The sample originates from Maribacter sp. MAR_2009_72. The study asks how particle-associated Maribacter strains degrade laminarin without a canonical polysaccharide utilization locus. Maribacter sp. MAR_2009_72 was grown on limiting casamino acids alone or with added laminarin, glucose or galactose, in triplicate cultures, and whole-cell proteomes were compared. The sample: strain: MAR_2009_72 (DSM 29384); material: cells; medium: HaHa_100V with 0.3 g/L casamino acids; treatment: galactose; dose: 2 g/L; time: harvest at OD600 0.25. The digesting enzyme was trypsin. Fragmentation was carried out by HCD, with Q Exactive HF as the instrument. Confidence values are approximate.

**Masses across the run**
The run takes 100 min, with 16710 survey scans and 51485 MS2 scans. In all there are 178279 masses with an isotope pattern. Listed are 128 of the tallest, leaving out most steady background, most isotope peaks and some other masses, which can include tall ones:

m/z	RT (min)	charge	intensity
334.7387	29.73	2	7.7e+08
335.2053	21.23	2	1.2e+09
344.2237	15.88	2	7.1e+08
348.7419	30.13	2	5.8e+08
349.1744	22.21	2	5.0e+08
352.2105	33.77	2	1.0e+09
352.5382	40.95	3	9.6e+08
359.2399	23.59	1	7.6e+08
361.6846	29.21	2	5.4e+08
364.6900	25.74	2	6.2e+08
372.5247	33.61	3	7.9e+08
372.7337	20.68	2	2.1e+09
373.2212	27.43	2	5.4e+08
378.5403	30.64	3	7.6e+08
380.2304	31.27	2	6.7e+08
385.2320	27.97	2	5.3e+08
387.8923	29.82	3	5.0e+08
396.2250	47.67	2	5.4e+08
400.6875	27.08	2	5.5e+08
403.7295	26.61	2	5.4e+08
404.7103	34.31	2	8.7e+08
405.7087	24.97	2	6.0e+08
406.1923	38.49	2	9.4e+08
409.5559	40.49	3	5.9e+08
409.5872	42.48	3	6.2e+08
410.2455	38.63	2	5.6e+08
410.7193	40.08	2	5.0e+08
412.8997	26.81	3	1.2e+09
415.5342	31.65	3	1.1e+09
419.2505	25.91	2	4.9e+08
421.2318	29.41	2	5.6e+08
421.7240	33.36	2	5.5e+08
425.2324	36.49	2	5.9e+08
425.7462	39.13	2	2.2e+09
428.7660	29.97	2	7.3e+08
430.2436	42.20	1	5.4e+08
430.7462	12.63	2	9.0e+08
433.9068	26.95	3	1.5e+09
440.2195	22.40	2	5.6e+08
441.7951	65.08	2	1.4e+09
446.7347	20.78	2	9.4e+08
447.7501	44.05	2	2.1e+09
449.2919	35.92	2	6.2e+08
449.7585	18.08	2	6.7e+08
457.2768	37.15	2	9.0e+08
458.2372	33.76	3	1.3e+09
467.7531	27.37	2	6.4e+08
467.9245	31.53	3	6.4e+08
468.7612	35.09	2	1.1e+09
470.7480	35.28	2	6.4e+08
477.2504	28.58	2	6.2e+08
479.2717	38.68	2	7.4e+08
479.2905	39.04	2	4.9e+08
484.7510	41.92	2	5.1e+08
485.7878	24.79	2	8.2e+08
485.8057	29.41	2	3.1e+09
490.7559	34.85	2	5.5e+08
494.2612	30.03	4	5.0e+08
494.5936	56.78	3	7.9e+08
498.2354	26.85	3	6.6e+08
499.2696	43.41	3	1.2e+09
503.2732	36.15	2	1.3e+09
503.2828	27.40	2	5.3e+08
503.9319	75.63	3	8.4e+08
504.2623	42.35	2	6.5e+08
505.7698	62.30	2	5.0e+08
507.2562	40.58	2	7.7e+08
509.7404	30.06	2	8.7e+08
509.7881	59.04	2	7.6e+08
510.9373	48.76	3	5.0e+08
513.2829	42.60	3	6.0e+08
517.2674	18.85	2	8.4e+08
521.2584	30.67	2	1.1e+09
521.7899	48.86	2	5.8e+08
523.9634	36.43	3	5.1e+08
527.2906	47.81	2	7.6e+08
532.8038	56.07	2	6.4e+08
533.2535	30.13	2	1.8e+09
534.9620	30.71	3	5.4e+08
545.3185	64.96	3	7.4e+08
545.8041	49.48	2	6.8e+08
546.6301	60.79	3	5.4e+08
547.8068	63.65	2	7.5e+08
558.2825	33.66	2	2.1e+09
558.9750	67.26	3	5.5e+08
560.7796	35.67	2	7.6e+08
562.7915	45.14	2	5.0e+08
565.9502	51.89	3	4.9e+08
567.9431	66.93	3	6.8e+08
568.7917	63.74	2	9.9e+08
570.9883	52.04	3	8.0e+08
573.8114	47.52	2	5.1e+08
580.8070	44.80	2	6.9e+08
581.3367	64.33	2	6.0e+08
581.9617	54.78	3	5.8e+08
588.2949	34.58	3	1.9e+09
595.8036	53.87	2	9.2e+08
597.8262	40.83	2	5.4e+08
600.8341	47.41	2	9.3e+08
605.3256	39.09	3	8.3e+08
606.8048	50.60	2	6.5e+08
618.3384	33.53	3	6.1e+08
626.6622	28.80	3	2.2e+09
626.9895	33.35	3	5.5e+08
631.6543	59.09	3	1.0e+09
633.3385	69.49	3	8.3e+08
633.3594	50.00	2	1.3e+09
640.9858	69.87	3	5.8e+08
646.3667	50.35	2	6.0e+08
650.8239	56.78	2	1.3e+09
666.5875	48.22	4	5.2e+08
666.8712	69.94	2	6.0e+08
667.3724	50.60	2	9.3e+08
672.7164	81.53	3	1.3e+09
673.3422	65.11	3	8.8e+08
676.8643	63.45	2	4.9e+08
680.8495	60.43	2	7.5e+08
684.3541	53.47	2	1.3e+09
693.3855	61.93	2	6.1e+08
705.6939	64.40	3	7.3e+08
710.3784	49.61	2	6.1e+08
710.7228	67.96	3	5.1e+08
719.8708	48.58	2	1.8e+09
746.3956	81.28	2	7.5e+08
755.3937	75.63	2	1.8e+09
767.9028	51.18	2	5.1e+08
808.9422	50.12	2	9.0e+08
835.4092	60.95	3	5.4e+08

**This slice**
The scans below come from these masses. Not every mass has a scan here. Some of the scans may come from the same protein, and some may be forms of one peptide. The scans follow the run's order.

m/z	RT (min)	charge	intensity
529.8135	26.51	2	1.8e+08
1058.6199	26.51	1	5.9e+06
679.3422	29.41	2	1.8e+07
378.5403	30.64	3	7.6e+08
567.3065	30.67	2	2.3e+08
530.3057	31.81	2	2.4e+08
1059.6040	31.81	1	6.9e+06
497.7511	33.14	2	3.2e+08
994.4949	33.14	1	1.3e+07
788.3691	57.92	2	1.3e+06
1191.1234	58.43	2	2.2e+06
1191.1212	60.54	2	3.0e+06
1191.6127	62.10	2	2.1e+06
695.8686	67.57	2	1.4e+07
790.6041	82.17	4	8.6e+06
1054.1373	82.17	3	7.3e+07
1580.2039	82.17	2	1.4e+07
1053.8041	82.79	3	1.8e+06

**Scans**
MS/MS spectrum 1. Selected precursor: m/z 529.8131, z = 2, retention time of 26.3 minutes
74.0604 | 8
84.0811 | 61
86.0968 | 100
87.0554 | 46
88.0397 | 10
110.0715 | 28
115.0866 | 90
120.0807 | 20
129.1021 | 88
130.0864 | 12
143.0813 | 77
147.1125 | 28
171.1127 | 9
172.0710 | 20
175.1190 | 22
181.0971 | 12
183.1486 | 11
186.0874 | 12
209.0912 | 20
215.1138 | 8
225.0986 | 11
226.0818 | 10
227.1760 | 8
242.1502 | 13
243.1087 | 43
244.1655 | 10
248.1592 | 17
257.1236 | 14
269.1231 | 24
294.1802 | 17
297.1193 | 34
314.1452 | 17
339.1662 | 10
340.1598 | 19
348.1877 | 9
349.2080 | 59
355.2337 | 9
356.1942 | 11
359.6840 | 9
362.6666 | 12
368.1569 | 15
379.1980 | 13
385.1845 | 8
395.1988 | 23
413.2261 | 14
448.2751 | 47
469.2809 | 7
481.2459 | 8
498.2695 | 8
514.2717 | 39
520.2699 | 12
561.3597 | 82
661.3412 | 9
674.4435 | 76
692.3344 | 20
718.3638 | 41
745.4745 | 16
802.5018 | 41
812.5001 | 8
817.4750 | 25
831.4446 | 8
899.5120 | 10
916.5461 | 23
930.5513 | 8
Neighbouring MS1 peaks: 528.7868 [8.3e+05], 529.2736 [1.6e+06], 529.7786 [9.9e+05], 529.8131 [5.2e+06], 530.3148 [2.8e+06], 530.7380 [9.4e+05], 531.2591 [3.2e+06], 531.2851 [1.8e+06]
Ranked matches:
- AANGAIIVTTK, 99%
Fragment ions:
m/z 74.06: Imm-T
m/z 84.08: Imm-K-NH3
m/z 86.10: Imm-L/I
m/z 87.06: Imm-N
m/z 115.09: a2
m/z 129.10: y1-H2O
m/z 130.09: y1-NH3
m/z 143.08: b2
m/z 147.11: y1
m/z 172.07: internal NG
m/z 186.09: internal AN
m/z 227.18: internal II
m/z 242.15: internal GAI
m/z 243.11: internal ANG
m/z 248.16: y2
m/z 257.12: b3
m/z 297.12: b4-NH3
m/z 314.15: b4
m/z 349.21: y3
m/z 355.23: internal GAII
m/z 356.19: internal NGAI
m/z 368.16: b5-NH3
m/z 385.18: b5
m/z 448.28: y4
m/z 498.27: b6
m/z 561.36: y5
m/z 674.44: y6
m/z 745.47: y7
m/z 802.50: y8
m/z 899.51: y9-NH3
m/z 916.55: y9

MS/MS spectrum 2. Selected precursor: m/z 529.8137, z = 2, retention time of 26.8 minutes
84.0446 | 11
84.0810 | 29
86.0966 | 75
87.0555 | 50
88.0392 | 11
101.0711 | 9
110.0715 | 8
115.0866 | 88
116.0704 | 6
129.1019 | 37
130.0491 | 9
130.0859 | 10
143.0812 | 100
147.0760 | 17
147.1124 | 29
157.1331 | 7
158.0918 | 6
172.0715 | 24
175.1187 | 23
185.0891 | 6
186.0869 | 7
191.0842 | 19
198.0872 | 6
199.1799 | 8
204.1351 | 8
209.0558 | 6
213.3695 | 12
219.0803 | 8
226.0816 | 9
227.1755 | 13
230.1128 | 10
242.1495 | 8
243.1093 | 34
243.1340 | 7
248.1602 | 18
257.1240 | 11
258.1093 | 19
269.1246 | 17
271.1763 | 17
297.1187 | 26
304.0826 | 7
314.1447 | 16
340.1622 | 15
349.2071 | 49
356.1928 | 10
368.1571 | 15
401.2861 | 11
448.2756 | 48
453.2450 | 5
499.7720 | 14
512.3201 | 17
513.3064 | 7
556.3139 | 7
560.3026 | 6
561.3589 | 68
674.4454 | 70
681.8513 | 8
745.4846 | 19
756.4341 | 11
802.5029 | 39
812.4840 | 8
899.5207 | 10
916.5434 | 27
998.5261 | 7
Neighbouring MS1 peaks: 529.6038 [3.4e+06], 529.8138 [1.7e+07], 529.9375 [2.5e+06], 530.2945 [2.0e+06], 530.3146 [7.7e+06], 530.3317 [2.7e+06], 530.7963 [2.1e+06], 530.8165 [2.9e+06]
Same precursor as scan 1. Shared peaks include that scan's y2, y3, y4, y5, y6, y7, y8 and y9.
Ranked matches:
- AANGAIIVTTK, 99%
Fragment ions:
m/z 84.08: Imm-K-NH3
m/z 86.10: Imm-L/I
m/z 87.06: Imm-N
m/z 115.09: a2
m/z 129.10: y1-H2O
m/z 130.09: y1-NH3
m/z 143.08: b2
m/z 147.11: y1
m/z 158.09: internal AN-CO
m/z 172.07: internal NG
m/z 186.09: internal AN
m/z 199.18: internal II-CO
m/z 227.18: internal II
m/z 242.15: internal GAI
m/z 243.11: internal ANG
m/z 248.16: y2
m/z 257.12: b3
m/z 297.12: b4-NH3
m/z 314.14: b4
m/z 349.21: y3
m/z 356.19: internal NGAI
m/z 368.16: b5-NH3
m/z 448.28: y4
m/z 561.36: y5
m/z 674.45: y6
m/z 745.48: y7
m/z 802.50: y8
m/z 899.52: y9-NH3
m/z 916.54: y9

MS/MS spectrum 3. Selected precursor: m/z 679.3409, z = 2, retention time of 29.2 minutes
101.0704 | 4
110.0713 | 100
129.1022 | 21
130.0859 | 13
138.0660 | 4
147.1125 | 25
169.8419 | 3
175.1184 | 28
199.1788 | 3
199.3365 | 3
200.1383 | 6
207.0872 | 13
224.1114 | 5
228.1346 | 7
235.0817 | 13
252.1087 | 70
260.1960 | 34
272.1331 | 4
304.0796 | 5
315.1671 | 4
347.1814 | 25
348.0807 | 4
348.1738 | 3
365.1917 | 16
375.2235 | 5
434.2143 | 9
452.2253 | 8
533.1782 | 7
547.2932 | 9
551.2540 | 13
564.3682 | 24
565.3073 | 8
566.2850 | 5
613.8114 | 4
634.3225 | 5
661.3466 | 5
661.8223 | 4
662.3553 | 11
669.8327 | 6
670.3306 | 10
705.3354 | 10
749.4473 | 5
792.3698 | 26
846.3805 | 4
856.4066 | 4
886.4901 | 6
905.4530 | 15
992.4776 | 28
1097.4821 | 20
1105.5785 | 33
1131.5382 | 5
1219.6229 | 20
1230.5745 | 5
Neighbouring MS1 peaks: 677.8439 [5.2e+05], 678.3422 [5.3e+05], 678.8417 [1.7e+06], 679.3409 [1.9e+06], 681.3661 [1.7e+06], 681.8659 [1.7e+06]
Ranked matches:
- HNLSISGGSEDLK via the M+1 peak, 99%
Fragment ions:
m/z 110.07: Imm-H
m/z 129.10: y1-H2O
m/z 130.09: y1-NH3
m/z 147.11: y1
m/z 200.14: internal NL-CO
m/z 224.11: a2
m/z 228.13: internal NL
m/z 235.08: b2-NH3
m/z 252.11: b2
m/z 260.20: y2
m/z 315.17: internal NLS
m/z 347.18: b3-H2O
m/z 365.19: b3
m/z 375.22: y3
m/z 434.21: b4-H2O
m/z 452.23: b4
m/z 547.29: b5-H2O
m/z 565.31: b5
m/z 634.32: b6-H2O
m/z 669.83: precursor-H2O^2+
m/z 670.33: precursor-NH3^2+
m/z 705.34: y7
m/z 792.37: y8
m/z 905.45: y9
m/z 992.48: y10
m/z 1097.48: b11
m/z 1105.58: y11
m/z 1219.62: y12

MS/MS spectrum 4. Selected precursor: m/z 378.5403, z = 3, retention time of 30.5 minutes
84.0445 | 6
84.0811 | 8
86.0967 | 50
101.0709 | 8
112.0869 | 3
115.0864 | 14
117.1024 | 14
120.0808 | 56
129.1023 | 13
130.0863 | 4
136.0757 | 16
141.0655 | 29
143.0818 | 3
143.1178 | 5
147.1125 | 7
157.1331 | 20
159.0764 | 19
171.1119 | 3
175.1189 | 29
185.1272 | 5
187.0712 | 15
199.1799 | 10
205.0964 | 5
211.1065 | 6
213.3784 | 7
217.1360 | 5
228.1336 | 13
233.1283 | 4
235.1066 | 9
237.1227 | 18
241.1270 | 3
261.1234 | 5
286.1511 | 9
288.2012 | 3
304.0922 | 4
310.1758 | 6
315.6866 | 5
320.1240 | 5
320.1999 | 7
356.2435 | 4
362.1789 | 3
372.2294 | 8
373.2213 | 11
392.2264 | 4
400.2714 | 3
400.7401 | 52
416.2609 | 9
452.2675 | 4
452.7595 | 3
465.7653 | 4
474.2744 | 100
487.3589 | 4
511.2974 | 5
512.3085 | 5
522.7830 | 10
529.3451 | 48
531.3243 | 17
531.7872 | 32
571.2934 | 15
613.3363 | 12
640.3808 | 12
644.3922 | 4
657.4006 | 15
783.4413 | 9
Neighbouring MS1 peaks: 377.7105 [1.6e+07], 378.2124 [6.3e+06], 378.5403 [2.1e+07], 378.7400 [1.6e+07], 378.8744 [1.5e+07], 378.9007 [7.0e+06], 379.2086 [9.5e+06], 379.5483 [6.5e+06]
Ranked matches:
- ADFGITRPTR, 50%
- ADFGLTRPTR, 50%
Fragment ions (best match):
m/z 86.10: Imm-L/I
m/z 112.09: Imm-R-NH3
m/z 120.08: Imm-F
m/z 143.12: internal GI-CO
m/z 159.08: a2
m/z 171.11: internal GI
m/z 175.12: y1
m/z 187.07: b2
m/z 205.10: internal FG
m/z 315.69: y5^2+
m/z 320.12: internal DFG
m/z 372.23: y6^2+
m/z 373.22: y3
m/z 392.23: y7-NH3^2+
m/z 400.74: y7^2+
m/z 465.77: y8-NH3^2+
m/z 474.27: y8^2+
m/z 522.78: y9-H2O^2+
m/z 531.79: y9^2+
m/z 613.34: y5-NH3
m/z 783.44: y7-NH3

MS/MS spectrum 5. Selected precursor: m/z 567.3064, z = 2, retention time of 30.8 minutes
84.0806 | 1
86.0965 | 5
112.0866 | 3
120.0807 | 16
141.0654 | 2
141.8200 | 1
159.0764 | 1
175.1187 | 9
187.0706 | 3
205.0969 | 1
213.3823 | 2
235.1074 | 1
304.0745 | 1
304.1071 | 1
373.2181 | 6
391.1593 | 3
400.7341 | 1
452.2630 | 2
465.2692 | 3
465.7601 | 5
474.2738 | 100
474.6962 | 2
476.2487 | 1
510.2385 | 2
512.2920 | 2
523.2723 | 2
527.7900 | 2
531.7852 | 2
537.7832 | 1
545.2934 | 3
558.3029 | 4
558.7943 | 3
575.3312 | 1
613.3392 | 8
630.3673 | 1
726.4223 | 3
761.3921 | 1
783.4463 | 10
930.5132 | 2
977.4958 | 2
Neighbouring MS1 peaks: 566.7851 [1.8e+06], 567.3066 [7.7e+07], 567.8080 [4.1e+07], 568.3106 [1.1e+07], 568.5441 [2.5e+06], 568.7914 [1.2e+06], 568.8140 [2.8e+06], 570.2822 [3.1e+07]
Ranked matches:
- ADFGITRPTR, 50%
- ADFGLTRPTR, 50%
Fragment ions (best match):
m/z 86.10: Imm-L/I
m/z 112.09: Imm-R-NH3
m/z 120.08: Imm-F
m/z 159.08: a2
m/z 175.12: y1
m/z 187.07: b2
m/z 205.10: internal FG
m/z 373.22: y3
m/z 391.16: b4
m/z 400.73: y7^2+
m/z 465.27: y8-H2O^2+
m/z 465.76: y8-NH3^2+
m/z 474.27: y8^2+
m/z 512.29: y4-NH3
m/z 523.27: y9-NH3^2+
m/z 531.79: y9^2+
m/z 558.30: precursor-H2O^2+
m/z 558.79: precursor-NH3^2+
m/z 613.34: y5-NH3
m/z 630.37: y5
m/z 726.42: y6-NH3
m/z 761.39: b7
m/z 783.45: y7-NH3
m/z 930.51: y8-NH3

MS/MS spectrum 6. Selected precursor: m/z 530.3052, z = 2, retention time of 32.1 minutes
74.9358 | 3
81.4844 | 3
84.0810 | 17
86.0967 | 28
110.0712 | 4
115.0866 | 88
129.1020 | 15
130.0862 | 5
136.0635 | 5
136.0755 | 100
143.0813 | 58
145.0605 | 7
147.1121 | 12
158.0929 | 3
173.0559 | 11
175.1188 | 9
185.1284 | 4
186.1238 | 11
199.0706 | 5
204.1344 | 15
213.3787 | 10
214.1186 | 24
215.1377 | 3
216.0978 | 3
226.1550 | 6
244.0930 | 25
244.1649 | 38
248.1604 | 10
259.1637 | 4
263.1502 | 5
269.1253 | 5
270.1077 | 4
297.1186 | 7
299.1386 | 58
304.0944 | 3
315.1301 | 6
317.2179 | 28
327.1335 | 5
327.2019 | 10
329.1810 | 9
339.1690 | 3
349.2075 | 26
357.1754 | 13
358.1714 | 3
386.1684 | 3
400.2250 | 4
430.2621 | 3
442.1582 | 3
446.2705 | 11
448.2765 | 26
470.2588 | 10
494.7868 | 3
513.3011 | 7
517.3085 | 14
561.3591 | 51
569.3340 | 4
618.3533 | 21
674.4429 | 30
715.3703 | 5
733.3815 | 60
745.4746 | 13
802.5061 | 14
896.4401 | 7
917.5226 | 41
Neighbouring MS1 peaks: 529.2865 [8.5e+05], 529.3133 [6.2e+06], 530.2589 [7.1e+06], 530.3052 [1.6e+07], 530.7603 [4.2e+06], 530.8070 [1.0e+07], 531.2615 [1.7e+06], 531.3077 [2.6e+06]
Compared with scan 2, this peptide measures about 0.98 Da heavier. The peaks in common include that scan's y1, y2, y3, y4, y5, y6, y7 and y8. Shifted by that mass: scan 2's b4 to 315.13, y9 to 917.52.
Ranked matches:
- AAN[+0.9840]GAIIVTTK, 99%
Fragment ions:
m/z 84.08: Imm-K-NH3
m/z 86.10: Imm-L/I
m/z 115.09: a2
m/z 129.10: y1-H2O
m/z 130.09: y1-NH3
m/z 143.08: b2
m/z 145.06: internal N[+0.9840]G-CO
m/z 147.11: y1
m/z 173.06: internal N[+0.9840]G
m/z 185.13: internal AI
m/z 244.09: internal AN[+0.9840]G
m/z 248.16: y2
m/z 297.12: b4-H2O
m/z 315.13: b4
m/z 349.21: y3
m/z 357.18: internal N[+0.9840]GAI
m/z 358.17: a5
m/z 386.17: b5
m/z 430.26: y4-H2O
m/z 448.28: y4
m/z 494.79: y10^2+
m/z 561.36: y5
m/z 674.44: y6
m/z 745.47: y7
m/z 802.51: y8
m/z 917.52: y9

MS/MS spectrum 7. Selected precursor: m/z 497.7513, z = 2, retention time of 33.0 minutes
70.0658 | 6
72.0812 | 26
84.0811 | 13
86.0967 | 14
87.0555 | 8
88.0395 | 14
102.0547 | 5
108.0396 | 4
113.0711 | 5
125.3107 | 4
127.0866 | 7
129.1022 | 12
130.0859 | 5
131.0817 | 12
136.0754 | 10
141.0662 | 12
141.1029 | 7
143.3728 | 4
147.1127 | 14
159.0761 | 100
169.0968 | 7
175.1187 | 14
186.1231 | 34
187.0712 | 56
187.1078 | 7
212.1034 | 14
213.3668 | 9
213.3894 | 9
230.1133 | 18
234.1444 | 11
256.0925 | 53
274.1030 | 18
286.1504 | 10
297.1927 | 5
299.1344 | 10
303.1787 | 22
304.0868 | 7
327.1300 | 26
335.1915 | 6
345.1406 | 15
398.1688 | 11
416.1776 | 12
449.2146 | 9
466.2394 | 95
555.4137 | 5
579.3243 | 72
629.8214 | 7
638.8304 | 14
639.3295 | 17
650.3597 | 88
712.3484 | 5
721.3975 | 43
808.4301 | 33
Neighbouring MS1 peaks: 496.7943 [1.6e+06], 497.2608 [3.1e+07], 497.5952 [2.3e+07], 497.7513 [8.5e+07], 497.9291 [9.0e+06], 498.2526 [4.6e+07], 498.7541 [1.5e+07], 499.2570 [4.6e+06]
Ranked matches:
- DASAAIYGAR, 99%
Fragment ions:
m/z 86.10: Imm-L/I
m/z 88.04: a1
m/z 136.08: Imm-Y
m/z 159.08: a2
m/z 175.12: y1
m/z 187.07: b2
m/z 212.10: internal ASA-H2O
m/z 230.11: internal ASA
m/z 256.09: b3-H2O
m/z 274.10: b3
m/z 286.15: y3-NH3
m/z 303.18: y3
m/z 327.13: b4-H2O
m/z 345.14: b4
m/z 398.17: b5-H2O
m/z 416.18: b5
m/z 449.21: y4-NH3
m/z 466.24: y4
m/z 579.32: y5
m/z 650.36: y6
m/z 721.40: y7
m/z 808.43: y8

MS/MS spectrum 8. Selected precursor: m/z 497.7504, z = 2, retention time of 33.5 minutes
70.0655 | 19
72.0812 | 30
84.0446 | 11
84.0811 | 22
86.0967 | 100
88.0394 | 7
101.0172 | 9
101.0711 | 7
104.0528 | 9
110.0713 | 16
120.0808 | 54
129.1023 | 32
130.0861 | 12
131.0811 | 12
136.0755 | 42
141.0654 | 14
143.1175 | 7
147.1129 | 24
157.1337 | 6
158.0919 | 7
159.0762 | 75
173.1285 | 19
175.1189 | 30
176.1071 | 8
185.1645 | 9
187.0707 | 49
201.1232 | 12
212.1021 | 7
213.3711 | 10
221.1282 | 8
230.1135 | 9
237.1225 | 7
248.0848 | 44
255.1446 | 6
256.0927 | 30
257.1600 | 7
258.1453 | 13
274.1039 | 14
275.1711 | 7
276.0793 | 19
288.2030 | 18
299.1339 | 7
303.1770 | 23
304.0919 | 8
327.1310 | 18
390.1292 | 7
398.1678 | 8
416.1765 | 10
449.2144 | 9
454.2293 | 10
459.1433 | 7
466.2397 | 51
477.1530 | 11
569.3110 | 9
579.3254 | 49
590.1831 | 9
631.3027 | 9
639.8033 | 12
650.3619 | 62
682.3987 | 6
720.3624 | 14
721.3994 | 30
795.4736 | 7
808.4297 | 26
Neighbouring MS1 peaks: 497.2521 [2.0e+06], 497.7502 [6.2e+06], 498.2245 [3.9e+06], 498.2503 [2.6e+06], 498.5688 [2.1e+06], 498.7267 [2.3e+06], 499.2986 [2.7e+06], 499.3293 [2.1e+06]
Same precursor as scan 7. Shared peaks include scan 7's b5, y1, y3, y4, y5, y6, y7 and y8.
Ranked matches:
- DASAAIYGAR, 99%
Fragment ions:
m/z 86.10: Imm-L/I
m/z 88.04: a1
m/z 136.08: Imm-Y
m/z 158.09: y1-NH3
m/z 159.08: a2
m/z 175.12: y1
m/z 187.07: b2
m/z 212.10: internal ASA-H2O
m/z 230.11: internal ASA
m/z 256.09: b3-H2O
m/z 274.10: b3
m/z 303.18: y3
m/z 327.13: b4-H2O
m/z 398.17: b5-H2O
m/z 416.18: b5
m/z 449.21: y4-NH3
m/z 466.24: y4
m/z 579.33: y5
m/z 650.36: y6
m/z 721.40: y7
m/z 808.43: y8

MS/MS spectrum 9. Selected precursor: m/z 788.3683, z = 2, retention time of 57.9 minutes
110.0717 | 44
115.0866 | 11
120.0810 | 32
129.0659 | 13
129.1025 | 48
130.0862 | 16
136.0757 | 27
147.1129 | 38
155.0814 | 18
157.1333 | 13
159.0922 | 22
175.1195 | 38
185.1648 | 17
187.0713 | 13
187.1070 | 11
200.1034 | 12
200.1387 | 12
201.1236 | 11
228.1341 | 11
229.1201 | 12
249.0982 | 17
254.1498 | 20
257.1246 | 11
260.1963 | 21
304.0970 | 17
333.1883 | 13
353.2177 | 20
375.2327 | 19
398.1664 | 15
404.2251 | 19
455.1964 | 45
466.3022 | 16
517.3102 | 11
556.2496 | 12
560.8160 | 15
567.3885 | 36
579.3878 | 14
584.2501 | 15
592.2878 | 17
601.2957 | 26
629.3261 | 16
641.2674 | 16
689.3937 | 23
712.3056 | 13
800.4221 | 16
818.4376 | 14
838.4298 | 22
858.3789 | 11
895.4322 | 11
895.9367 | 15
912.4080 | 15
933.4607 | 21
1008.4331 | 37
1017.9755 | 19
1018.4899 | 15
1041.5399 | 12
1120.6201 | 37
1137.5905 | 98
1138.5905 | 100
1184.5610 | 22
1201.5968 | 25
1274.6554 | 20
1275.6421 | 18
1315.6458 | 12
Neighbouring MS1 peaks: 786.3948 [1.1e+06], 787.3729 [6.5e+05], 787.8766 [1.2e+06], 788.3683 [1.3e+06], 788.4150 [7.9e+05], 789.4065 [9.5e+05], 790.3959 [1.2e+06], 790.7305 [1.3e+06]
Ranked matches:
- TSGEPGNDESNISIR, 85%
- something else, 15%
Fragment ions:
m/z 175.12: y1
m/z 375.23: y3
m/z 592.29: y11-H2O^2+
m/z 601.30: y11^2+
m/z 689.39: y6
m/z 800.42: y7-H2O
m/z 818.44: y7
m/z 933.46: y8
m/z 1184.56: y11-NH3
m/z 1201.60: y11

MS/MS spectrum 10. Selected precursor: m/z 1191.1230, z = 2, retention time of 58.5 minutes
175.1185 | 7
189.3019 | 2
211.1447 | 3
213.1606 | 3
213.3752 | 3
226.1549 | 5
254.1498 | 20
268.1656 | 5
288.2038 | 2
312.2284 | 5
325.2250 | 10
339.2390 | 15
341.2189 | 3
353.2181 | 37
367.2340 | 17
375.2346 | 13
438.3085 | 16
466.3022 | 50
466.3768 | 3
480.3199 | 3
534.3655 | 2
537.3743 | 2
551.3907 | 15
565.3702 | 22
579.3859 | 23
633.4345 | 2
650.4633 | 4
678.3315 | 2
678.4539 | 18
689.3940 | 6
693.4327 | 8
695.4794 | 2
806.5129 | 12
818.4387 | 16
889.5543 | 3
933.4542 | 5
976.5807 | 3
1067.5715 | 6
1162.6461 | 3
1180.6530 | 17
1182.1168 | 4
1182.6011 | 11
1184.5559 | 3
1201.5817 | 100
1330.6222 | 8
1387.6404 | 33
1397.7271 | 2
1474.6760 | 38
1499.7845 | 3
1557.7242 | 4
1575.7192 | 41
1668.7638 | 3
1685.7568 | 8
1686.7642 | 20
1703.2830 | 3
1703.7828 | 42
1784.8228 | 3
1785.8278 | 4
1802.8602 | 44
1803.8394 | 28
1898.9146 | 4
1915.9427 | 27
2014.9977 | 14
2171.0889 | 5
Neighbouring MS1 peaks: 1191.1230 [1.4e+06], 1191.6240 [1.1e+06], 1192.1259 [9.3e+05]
Compared with scan 9, this peptide measures about 805.51 Da heavier. Shared peaks include scan 9's y1, y3, y6, y7, y8 and y11.
Ranked matches:
- LPGVVIVQTSGEPGNDESNISIR, 99%
Fragment ions:
m/z 175.12: y1
m/z 211.14: b2
m/z 213.16: internal VI
m/z 254.15: internal PGV
m/z 268.17: b3
m/z 288.20: y2
m/z 312.23: internal VVI
m/z 339.24: a4
m/z 341.22: internal IVQ
m/z 353.22: internal PGVV
m/z 367.23: b4
m/z 375.23: y3
m/z 438.31: a5
m/z 466.30: b5
m/z 551.39: a6
m/z 565.37: internal PGVVIV
m/z 579.39: b6
m/z 650.46: a7
m/z 678.45: b7
m/z 689.39: y6
m/z 806.51: b8
m/z 818.44: y7
m/z 889.55: b9-H2O
m/z 933.45: y8
m/z 976.58: b10-H2O
m/z 1162.65: b12-H2O
m/z 1180.65: b12
m/z 1182.12: precursor-H2O^2+
m/z 1182.60: precursor-NH3^2+
m/z 1184.56: y11-NH3
m/z 1201.58: y11
m/z 1330.62: y12
m/z 1387.64: y13
m/z 1474.68: y14
m/z 1557.72: y15-H2O
m/z 1575.72: y15
m/z 1685.76: y16-H2O
m/z 1686.76: y16-NH3
m/z 1703.78: y16
m/z 1784.82: y17-H2O
m/z 1785.83: y17-NH3
m/z 1802.86: y17
m/z 1898.91: y18-NH3
m/z 1915.94: y18
m/z 2015.00: y19
m/z 2171.09: y21

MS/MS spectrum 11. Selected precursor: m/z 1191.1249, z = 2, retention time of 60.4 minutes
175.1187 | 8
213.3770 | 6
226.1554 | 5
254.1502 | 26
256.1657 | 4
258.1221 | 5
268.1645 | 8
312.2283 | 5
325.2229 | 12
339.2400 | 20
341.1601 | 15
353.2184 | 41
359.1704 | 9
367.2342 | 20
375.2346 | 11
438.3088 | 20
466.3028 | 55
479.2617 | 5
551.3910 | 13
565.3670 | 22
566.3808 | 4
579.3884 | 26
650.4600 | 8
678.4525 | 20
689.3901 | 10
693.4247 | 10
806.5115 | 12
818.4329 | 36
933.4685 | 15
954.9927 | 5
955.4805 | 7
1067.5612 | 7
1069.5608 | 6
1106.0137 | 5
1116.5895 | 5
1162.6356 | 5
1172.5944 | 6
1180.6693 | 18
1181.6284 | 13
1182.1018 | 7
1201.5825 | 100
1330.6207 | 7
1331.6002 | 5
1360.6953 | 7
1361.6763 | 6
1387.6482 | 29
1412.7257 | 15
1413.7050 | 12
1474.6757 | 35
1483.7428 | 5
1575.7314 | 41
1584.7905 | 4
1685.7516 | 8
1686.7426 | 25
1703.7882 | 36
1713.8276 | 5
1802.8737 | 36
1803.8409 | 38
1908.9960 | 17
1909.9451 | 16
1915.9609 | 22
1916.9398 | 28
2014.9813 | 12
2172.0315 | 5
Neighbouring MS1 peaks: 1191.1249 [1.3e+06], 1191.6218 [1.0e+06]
The same precursor as scan 10, but 2 min later. Shared peaks include that scan's y12, y13, y14, y15, y16, y17, y18 and y19.
Ranked matches:
- LPGVVIVQTSGEPGNDESNISIR, 99%
Fragment ions:
m/z 175.12: y1
m/z 254.15: internal PGV
m/z 256.17: internal GVV
m/z 268.16: b3
m/z 312.23: internal VVI
m/z 339.24: a4
m/z 353.22: internal PGVV
m/z 367.23: b4
m/z 375.23: y3
m/z 438.31: a5
m/z 466.30: b5
m/z 551.39: a6
m/z 565.37: internal PGVVIV
m/z 579.39: b6
m/z 650.46: a7
m/z 678.45: b7
m/z 689.39: y6
m/z 806.51: b8
m/z 818.43: y7
m/z 933.47: y8
m/z 1162.64: b12-H2O
m/z 1180.67: b12
m/z 1182.10: precursor-H2O^2+
m/z 1201.58: y11
m/z 1330.62: y12
m/z 1387.65: y13
m/z 1474.68: y14
m/z 1575.73: y15
m/z 1685.75: y16-H2O
m/z 1686.74: y16-NH3
m/z 1703.79: y16
m/z 1802.87: y17
m/z 1915.96: y18
m/z 2014.98: y19

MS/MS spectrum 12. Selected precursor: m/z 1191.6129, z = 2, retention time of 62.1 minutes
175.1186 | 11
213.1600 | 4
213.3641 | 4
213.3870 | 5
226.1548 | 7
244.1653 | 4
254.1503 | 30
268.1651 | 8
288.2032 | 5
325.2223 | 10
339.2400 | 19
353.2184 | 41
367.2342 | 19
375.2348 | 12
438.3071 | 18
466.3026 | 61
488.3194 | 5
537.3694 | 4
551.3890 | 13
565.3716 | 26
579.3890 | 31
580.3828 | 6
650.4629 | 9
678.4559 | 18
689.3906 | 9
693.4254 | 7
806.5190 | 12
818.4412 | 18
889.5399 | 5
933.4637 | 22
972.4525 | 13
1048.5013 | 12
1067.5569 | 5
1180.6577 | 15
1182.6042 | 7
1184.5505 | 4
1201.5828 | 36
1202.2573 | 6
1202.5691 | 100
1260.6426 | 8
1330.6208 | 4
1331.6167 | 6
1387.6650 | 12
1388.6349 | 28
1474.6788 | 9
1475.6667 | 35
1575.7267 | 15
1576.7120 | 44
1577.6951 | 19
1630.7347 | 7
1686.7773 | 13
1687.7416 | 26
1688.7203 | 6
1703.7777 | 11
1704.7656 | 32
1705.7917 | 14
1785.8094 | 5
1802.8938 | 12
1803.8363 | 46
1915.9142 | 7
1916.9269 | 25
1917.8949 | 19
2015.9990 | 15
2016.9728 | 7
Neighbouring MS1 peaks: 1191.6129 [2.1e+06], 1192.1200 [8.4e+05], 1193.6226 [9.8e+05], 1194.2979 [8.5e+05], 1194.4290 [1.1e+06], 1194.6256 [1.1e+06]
Compared with scan 11, the neutral mass is about 0.98 Da heavier. Shared peaks include that scan's b7, b8, b12, y1, y3, y6, y7 and y8. Shifted by that mass: scan 11's y11 to 1202.57, y12 to 1331.62, y13 to 1388.63, y14 to 1475.67, y15 to 1576.71.
Ranked matches:
- LPGVVIVQTSGEPGN[+0.9840]DESNISIR, 98%
Fragment ions:
m/z 175.12: y1
m/z 213.16: internal VI
m/z 254.15: internal PGV
m/z 268.17: b3
m/z 288.20: y2
m/z 339.24: a4
m/z 353.22: internal PGVV
m/z 367.23: b4
m/z 375.23: y3
m/z 438.31: a5
m/z 466.30: b5
m/z 488.32: y4
m/z 551.39: a6
m/z 565.37: internal PGVVIV
m/z 579.39: b6
m/z 650.46: a7
m/z 678.46: b7
m/z 689.39: y6
m/z 806.52: b8
m/z 818.44: y7
m/z 889.54: b9-H2O
m/z 933.46: y8
m/z 1048.50: y9
m/z 1180.66: b12
m/z 1182.60: precursor-H2O^2+
m/z 1184.55: y11-H2O
m/z 1202.57: y11
m/z 1331.62: y12
m/z 1388.63: y13
m/z 1475.67: y14
m/z 1576.71: y15
m/z 1686.78: y16-H2O
m/z 1687.74: y16-NH3
m/z 1704.77: y16
m/z 1785.81: y17-H2O
m/z 1803.84: y17
m/z 1916.93: y18
m/z 2016.00: y19

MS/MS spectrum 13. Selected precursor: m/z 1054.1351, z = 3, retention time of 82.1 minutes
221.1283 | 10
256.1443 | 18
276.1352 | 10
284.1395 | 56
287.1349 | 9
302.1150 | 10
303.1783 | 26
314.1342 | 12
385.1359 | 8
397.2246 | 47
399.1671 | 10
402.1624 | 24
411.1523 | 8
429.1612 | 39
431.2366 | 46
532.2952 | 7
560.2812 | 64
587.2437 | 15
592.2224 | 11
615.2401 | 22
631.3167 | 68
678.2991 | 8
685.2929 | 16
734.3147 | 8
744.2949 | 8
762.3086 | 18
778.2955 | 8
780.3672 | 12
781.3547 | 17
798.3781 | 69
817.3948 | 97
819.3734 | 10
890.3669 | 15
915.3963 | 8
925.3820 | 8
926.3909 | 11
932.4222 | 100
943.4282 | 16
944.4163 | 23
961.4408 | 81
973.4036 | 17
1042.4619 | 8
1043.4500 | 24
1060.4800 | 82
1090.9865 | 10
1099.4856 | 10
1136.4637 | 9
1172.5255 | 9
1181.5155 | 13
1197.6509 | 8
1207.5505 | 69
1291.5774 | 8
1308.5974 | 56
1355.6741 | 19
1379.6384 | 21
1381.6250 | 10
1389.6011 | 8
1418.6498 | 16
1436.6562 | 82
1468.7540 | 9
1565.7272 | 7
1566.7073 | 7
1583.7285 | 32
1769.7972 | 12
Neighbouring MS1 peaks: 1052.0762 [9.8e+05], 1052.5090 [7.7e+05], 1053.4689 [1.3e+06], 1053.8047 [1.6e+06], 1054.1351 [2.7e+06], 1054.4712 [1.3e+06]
Ranked matches:
- TNADPWLYPDTDWFGATFQDWAEQQR via the M+2 peak, 99%
Fragment ions:
m/z 256.14: internal PW-CO
m/z 276.14: internal FQ
m/z 284.14: internal PW
m/z 287.13: b3
m/z 302.12: internal DW
m/z 303.18: y2
m/z 314.13: internal PDT
m/z 385.14: b4-NH3
m/z 397.22: internal PWL
m/z 399.17: internal DPW
m/z 402.16: b4
m/z 429.16: internal PDTD
m/z 431.24: y3
m/z 560.28: y4
m/z 615.24: internal PDTDW
m/z 631.32: y5
m/z 685.29: b6
m/z 762.31: internal PDTDWF
m/z 780.37: b7-H2O
m/z 781.35: b7-NH3
m/z 798.38: b7
m/z 817.39: y6
m/z 915.40: y7-NH3
m/z 932.42: y7
m/z 943.43: b8-H2O
m/z 944.42: b8-NH3
m/z 961.44: b8
m/z 1042.46: y8-H2O
m/z 1043.45: y8-NH3
m/z 1060.48: y8
m/z 1099.49: y18^2+
m/z 1207.55: y9
m/z 1291.58: y10-NH3
m/z 1308.60: y10
m/z 1379.64: y11
m/z 1389.60: b12
m/z 1418.65: y12-H2O
m/z 1436.66: y12
m/z 1565.73: y13-H2O
m/z 1566.71: y13-NH3
m/z 1583.73: y13
m/z 1769.80: y14

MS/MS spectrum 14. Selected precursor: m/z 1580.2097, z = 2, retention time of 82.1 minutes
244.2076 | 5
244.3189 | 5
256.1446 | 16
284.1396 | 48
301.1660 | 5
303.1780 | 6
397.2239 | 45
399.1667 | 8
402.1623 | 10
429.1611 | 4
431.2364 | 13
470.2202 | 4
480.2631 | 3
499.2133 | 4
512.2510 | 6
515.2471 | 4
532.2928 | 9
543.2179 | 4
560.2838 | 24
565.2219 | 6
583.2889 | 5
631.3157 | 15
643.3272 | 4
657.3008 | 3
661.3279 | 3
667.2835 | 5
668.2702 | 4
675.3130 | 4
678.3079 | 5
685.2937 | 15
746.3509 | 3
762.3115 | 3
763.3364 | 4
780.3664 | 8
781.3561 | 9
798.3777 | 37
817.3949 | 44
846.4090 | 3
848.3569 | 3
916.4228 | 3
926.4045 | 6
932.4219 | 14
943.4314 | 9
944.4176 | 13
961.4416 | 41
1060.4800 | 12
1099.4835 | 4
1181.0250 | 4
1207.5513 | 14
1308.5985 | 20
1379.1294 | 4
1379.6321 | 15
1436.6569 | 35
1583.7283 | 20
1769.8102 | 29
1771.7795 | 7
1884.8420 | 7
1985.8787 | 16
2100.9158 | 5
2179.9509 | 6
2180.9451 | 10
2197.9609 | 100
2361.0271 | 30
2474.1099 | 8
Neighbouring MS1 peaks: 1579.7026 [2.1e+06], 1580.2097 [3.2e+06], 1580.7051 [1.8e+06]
Ranked matches:
- TNADPWLYPDTDWFGATFQDWAEQQR via the M+1 peak, 99%
Fragment ions:
m/z 256.14: internal PW-CO
m/z 284.14: internal PW
m/z 303.18: y2
m/z 397.22: internal PWL
m/z 399.17: internal DPW
m/z 402.16: b4
m/z 429.16: internal PDTD
m/z 431.24: y3
m/z 499.21: b5
m/z 512.25: internal DPWL
m/z 560.28: y4
m/z 631.32: y5
m/z 657.30: a6
m/z 667.28: b6-H2O
m/z 668.27: b6-NH3
m/z 685.29: b6
m/z 762.31: internal PDTDWF
m/z 780.37: b7-H2O
m/z 781.36: b7-NH3
m/z 798.38: b7
m/z 817.39: y6
m/z 932.42: y7
m/z 943.43: b8-H2O
m/z 944.42: b8-NH3
m/z 961.44: b8
m/z 1060.48: y8
m/z 1099.48: y18^2+
m/z 1181.03: y19^2+
m/z 1207.55: y9
m/z 1308.60: y10
m/z 1379.13: y22^2+
m/z 1379.63: y11
m/z 1436.66: y12
m/z 1583.73: y13
m/z 1769.81: y14
m/z 1884.84: y15
m/z 1985.88: y16
m/z 2100.92: y17
m/z 2179.95: y18-H2O
m/z 2180.95: y18-NH3
m/z 2197.96: y18
m/z 2361.03: y19
m/z 2474.11: y20

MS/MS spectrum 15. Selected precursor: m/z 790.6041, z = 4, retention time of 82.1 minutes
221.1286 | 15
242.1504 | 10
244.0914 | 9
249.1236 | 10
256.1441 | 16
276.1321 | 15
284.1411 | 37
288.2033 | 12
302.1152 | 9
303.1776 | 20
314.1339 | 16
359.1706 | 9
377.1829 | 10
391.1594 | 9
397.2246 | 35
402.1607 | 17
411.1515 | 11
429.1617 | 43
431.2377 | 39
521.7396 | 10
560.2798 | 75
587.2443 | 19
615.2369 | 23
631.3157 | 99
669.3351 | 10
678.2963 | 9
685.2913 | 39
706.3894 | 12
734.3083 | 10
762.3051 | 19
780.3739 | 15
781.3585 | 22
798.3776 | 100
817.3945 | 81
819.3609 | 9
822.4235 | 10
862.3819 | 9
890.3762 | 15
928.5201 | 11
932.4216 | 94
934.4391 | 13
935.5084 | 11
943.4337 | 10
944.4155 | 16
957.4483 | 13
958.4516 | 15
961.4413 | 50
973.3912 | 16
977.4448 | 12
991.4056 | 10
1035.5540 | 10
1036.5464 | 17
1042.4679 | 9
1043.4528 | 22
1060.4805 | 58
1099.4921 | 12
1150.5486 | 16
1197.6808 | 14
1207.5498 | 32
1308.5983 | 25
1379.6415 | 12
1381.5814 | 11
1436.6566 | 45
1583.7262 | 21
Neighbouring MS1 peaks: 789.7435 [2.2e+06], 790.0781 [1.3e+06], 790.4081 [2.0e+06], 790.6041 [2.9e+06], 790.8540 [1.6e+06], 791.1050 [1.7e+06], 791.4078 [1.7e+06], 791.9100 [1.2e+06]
Ranked matches:
- TNADPWLYPDTDWFGATFQDWAEQQR via the M+1 peak, 99%
Fragment ions:
m/z 221.13: internal TF-CO
m/z 244.09: internal QD
m/z 249.12: internal TF
m/z 256.14: internal PW-CO
m/z 276.13: internal FQ
m/z 284.14: internal PW
m/z 302.12: internal DW
m/z 303.18: y2
m/z 314.13: internal PDT
m/z 359.17: internal TFQ-H2O
m/z 377.18: internal TFQ
m/z 391.16: internal FQD
m/z 397.22: internal PWL
m/z 402.16: b4
m/z 429.16: internal PDTD
m/z 431.24: y3
m/z 521.74: y8-H2O^2+
m/z 560.28: y4
m/z 615.24: internal PDTDW
m/z 631.32: y5
m/z 685.29: b6
m/z 762.31: internal PDTDWF
m/z 780.37: b7-H2O
m/z 781.36: b7-NH3
m/z 798.38: b7
m/z 817.39: y6
m/z 932.42: y7
m/z 943.43: b8-H2O
m/z 944.42: b8-NH3
m/z 961.44: b8
m/z 1042.47: y8-H2O
m/z 1043.45: y8-NH3
m/z 1060.48: y8
m/z 1099.49: y18^2+
m/z 1207.55: y9
m/z 1308.60: y10
m/z 1379.64: y11
m/z 1436.66: y12
m/z 1583.73: y13

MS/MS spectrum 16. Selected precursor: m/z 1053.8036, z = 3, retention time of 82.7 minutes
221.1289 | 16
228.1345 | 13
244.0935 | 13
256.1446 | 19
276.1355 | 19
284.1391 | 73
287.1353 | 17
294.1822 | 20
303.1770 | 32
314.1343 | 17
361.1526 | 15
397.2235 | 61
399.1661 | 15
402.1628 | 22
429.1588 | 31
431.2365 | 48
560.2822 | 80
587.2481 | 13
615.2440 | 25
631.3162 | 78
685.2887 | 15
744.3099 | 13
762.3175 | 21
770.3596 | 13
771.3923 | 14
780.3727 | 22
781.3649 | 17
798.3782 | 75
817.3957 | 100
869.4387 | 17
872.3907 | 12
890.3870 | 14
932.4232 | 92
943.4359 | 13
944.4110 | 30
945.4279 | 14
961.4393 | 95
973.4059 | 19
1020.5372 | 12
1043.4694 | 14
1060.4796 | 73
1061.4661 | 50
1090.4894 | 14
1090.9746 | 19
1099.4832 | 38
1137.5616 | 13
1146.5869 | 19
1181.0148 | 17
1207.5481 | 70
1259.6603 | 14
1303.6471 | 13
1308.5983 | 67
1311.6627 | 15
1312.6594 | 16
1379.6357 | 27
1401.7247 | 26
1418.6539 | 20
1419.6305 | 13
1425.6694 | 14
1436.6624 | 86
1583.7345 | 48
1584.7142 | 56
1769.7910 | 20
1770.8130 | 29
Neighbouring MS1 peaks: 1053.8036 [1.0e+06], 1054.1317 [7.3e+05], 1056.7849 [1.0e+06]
Ranked matches:
- TNADPWLYPDTDWFGATFQDWAEQQR via the M+1 peak, 99%
Fragment ions:
m/z 244.09: internal QD
m/z 256.14: internal PW-CO
m/z 276.14: internal FQ
m/z 284.14: internal PW
m/z 287.14: b3
m/z 303.18: y2
m/z 314.13: internal PDT
m/z 397.22: internal PWL
m/z 399.17: internal DPW
m/z 402.16: b4
m/z 429.16: internal PDTD
m/z 431.24: y3
m/z 560.28: y4
m/z 615.24: internal PDTDW
m/z 631.32: y5
m/z 685.29: b6
m/z 780.37: b7-H2O
m/z 798.38: b7
m/z 817.40: y6
m/z 932.42: y7
m/z 943.44: b8-H2O
m/z 944.41: b8-NH3
m/z 961.44: b8
m/z 1060.48: y8
m/z 1090.97: y18-NH3^2+
m/z 1099.48: y18^2+
m/z 1181.01: y19^2+
m/z 1207.55: y9
m/z 1308.60: y10
m/z 1379.64: y11
m/z 1418.65: y12-H2O
m/z 1419.63: y12-NH3
m/z 1436.66: y12
m/z 1583.73: y13
m/z 1769.79: y14

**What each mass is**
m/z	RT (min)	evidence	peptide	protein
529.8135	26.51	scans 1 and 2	AANGAIIVTTK	TonB-linked outer membrane protein, SusC/RagA family (A0A1H4LQY5)
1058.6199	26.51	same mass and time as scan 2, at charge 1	AANGAIIVTTK	TonB-linked outer membrane protein, SusC/RagA family (A0A1H4LQY5)
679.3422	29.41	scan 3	HNLSISGGSEDLK via the M+1 peak	TonB-linked outer membrane protein, SusC/RagA family (A0A1H4LQY5)
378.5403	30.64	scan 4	ADFGITRPTR (I or L uncertain)	TonB-linked outer membrane protein, SusC/RagA family (A0A1H4LQY5)
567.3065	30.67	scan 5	ADFGITRPTR (I or L uncertain)	TonB-linked outer membrane protein, SusC/RagA family (A0A1H4LQY5)
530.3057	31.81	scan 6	AAN[+0.9840]GAIIVTTK	TonB-linked outer membrane protein, SusC/RagA family (A0A1H4LQY5)
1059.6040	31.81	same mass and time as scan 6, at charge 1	AAN[+0.9840]GAIIVTTK	TonB-linked outer membrane protein, SusC/RagA family (A0A1H4LQY5)
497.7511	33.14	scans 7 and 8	DASAAIYGAR	TonB-linked outer membrane protein, SusC/RagA family (A0A1H4LQY5)
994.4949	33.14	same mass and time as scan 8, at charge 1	DASAAIYGAR	TonB-linked outer membrane protein, SusC/RagA family (A0A1H4LQY5)
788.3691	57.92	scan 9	TSGEPGNDESNISIR	TonB-linked outer membrane protein, SusC/RagA family (A0A1H4LQY5)
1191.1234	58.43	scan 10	LPGVVIVQTSGEPGNDESNISIR	TonB-linked outer membrane protein, SusC/RagA family (A0A1H4LQY5)
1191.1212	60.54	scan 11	LPGVVIVQTSGEPGNDESNISIR	TonB-linked outer membrane protein, SusC/RagA family (A0A1H4LQY5)
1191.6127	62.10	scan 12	LPGVVIVQTSGEPGN[+0.9840]DESNISIR	TonB-linked outer membrane protein, SusC/RagA family (A0A1H4LQY5)
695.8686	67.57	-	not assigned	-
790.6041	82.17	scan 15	TNADPWLYPDTDWFGATFQDWAEQQR via the M+1 peak	TonB-linked outer membrane protein, SusC/RagA family (A0A1H4LQY5)
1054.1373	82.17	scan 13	TNADPWLYPDTDWFGATFQDWAEQQR via the M+2 peak	TonB-linked outer membrane protein, SusC/RagA family (A0A1H4LQY5)
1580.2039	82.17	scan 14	TNADPWLYPDTDWFGATFQDWAEQQR via the M+1 peak	TonB-linked outer membrane protein, SusC/RagA family (A0A1H4LQY5)
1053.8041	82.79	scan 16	TNADPWLYPDTDWFGATFQDWAEQQR via the M+1 peak	TonB-linked outer membrane protein, SusC/RagA family (A0A1H4LQY5)

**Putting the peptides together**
- Scans 1, 2, 3, 4, 5, 6, 7, 8, 9, 10, 11, 12, 13, 14, 15 and 16: 7 peptides of TonB-linked outer membrane protein, SusC/RagA family (SAMN05192540_1382, A0A1H4LQY5, Maribacter dokdonensis). These scans cover residues 161-183, 223-243, 256-265 and 332-370 of its 1083 residues.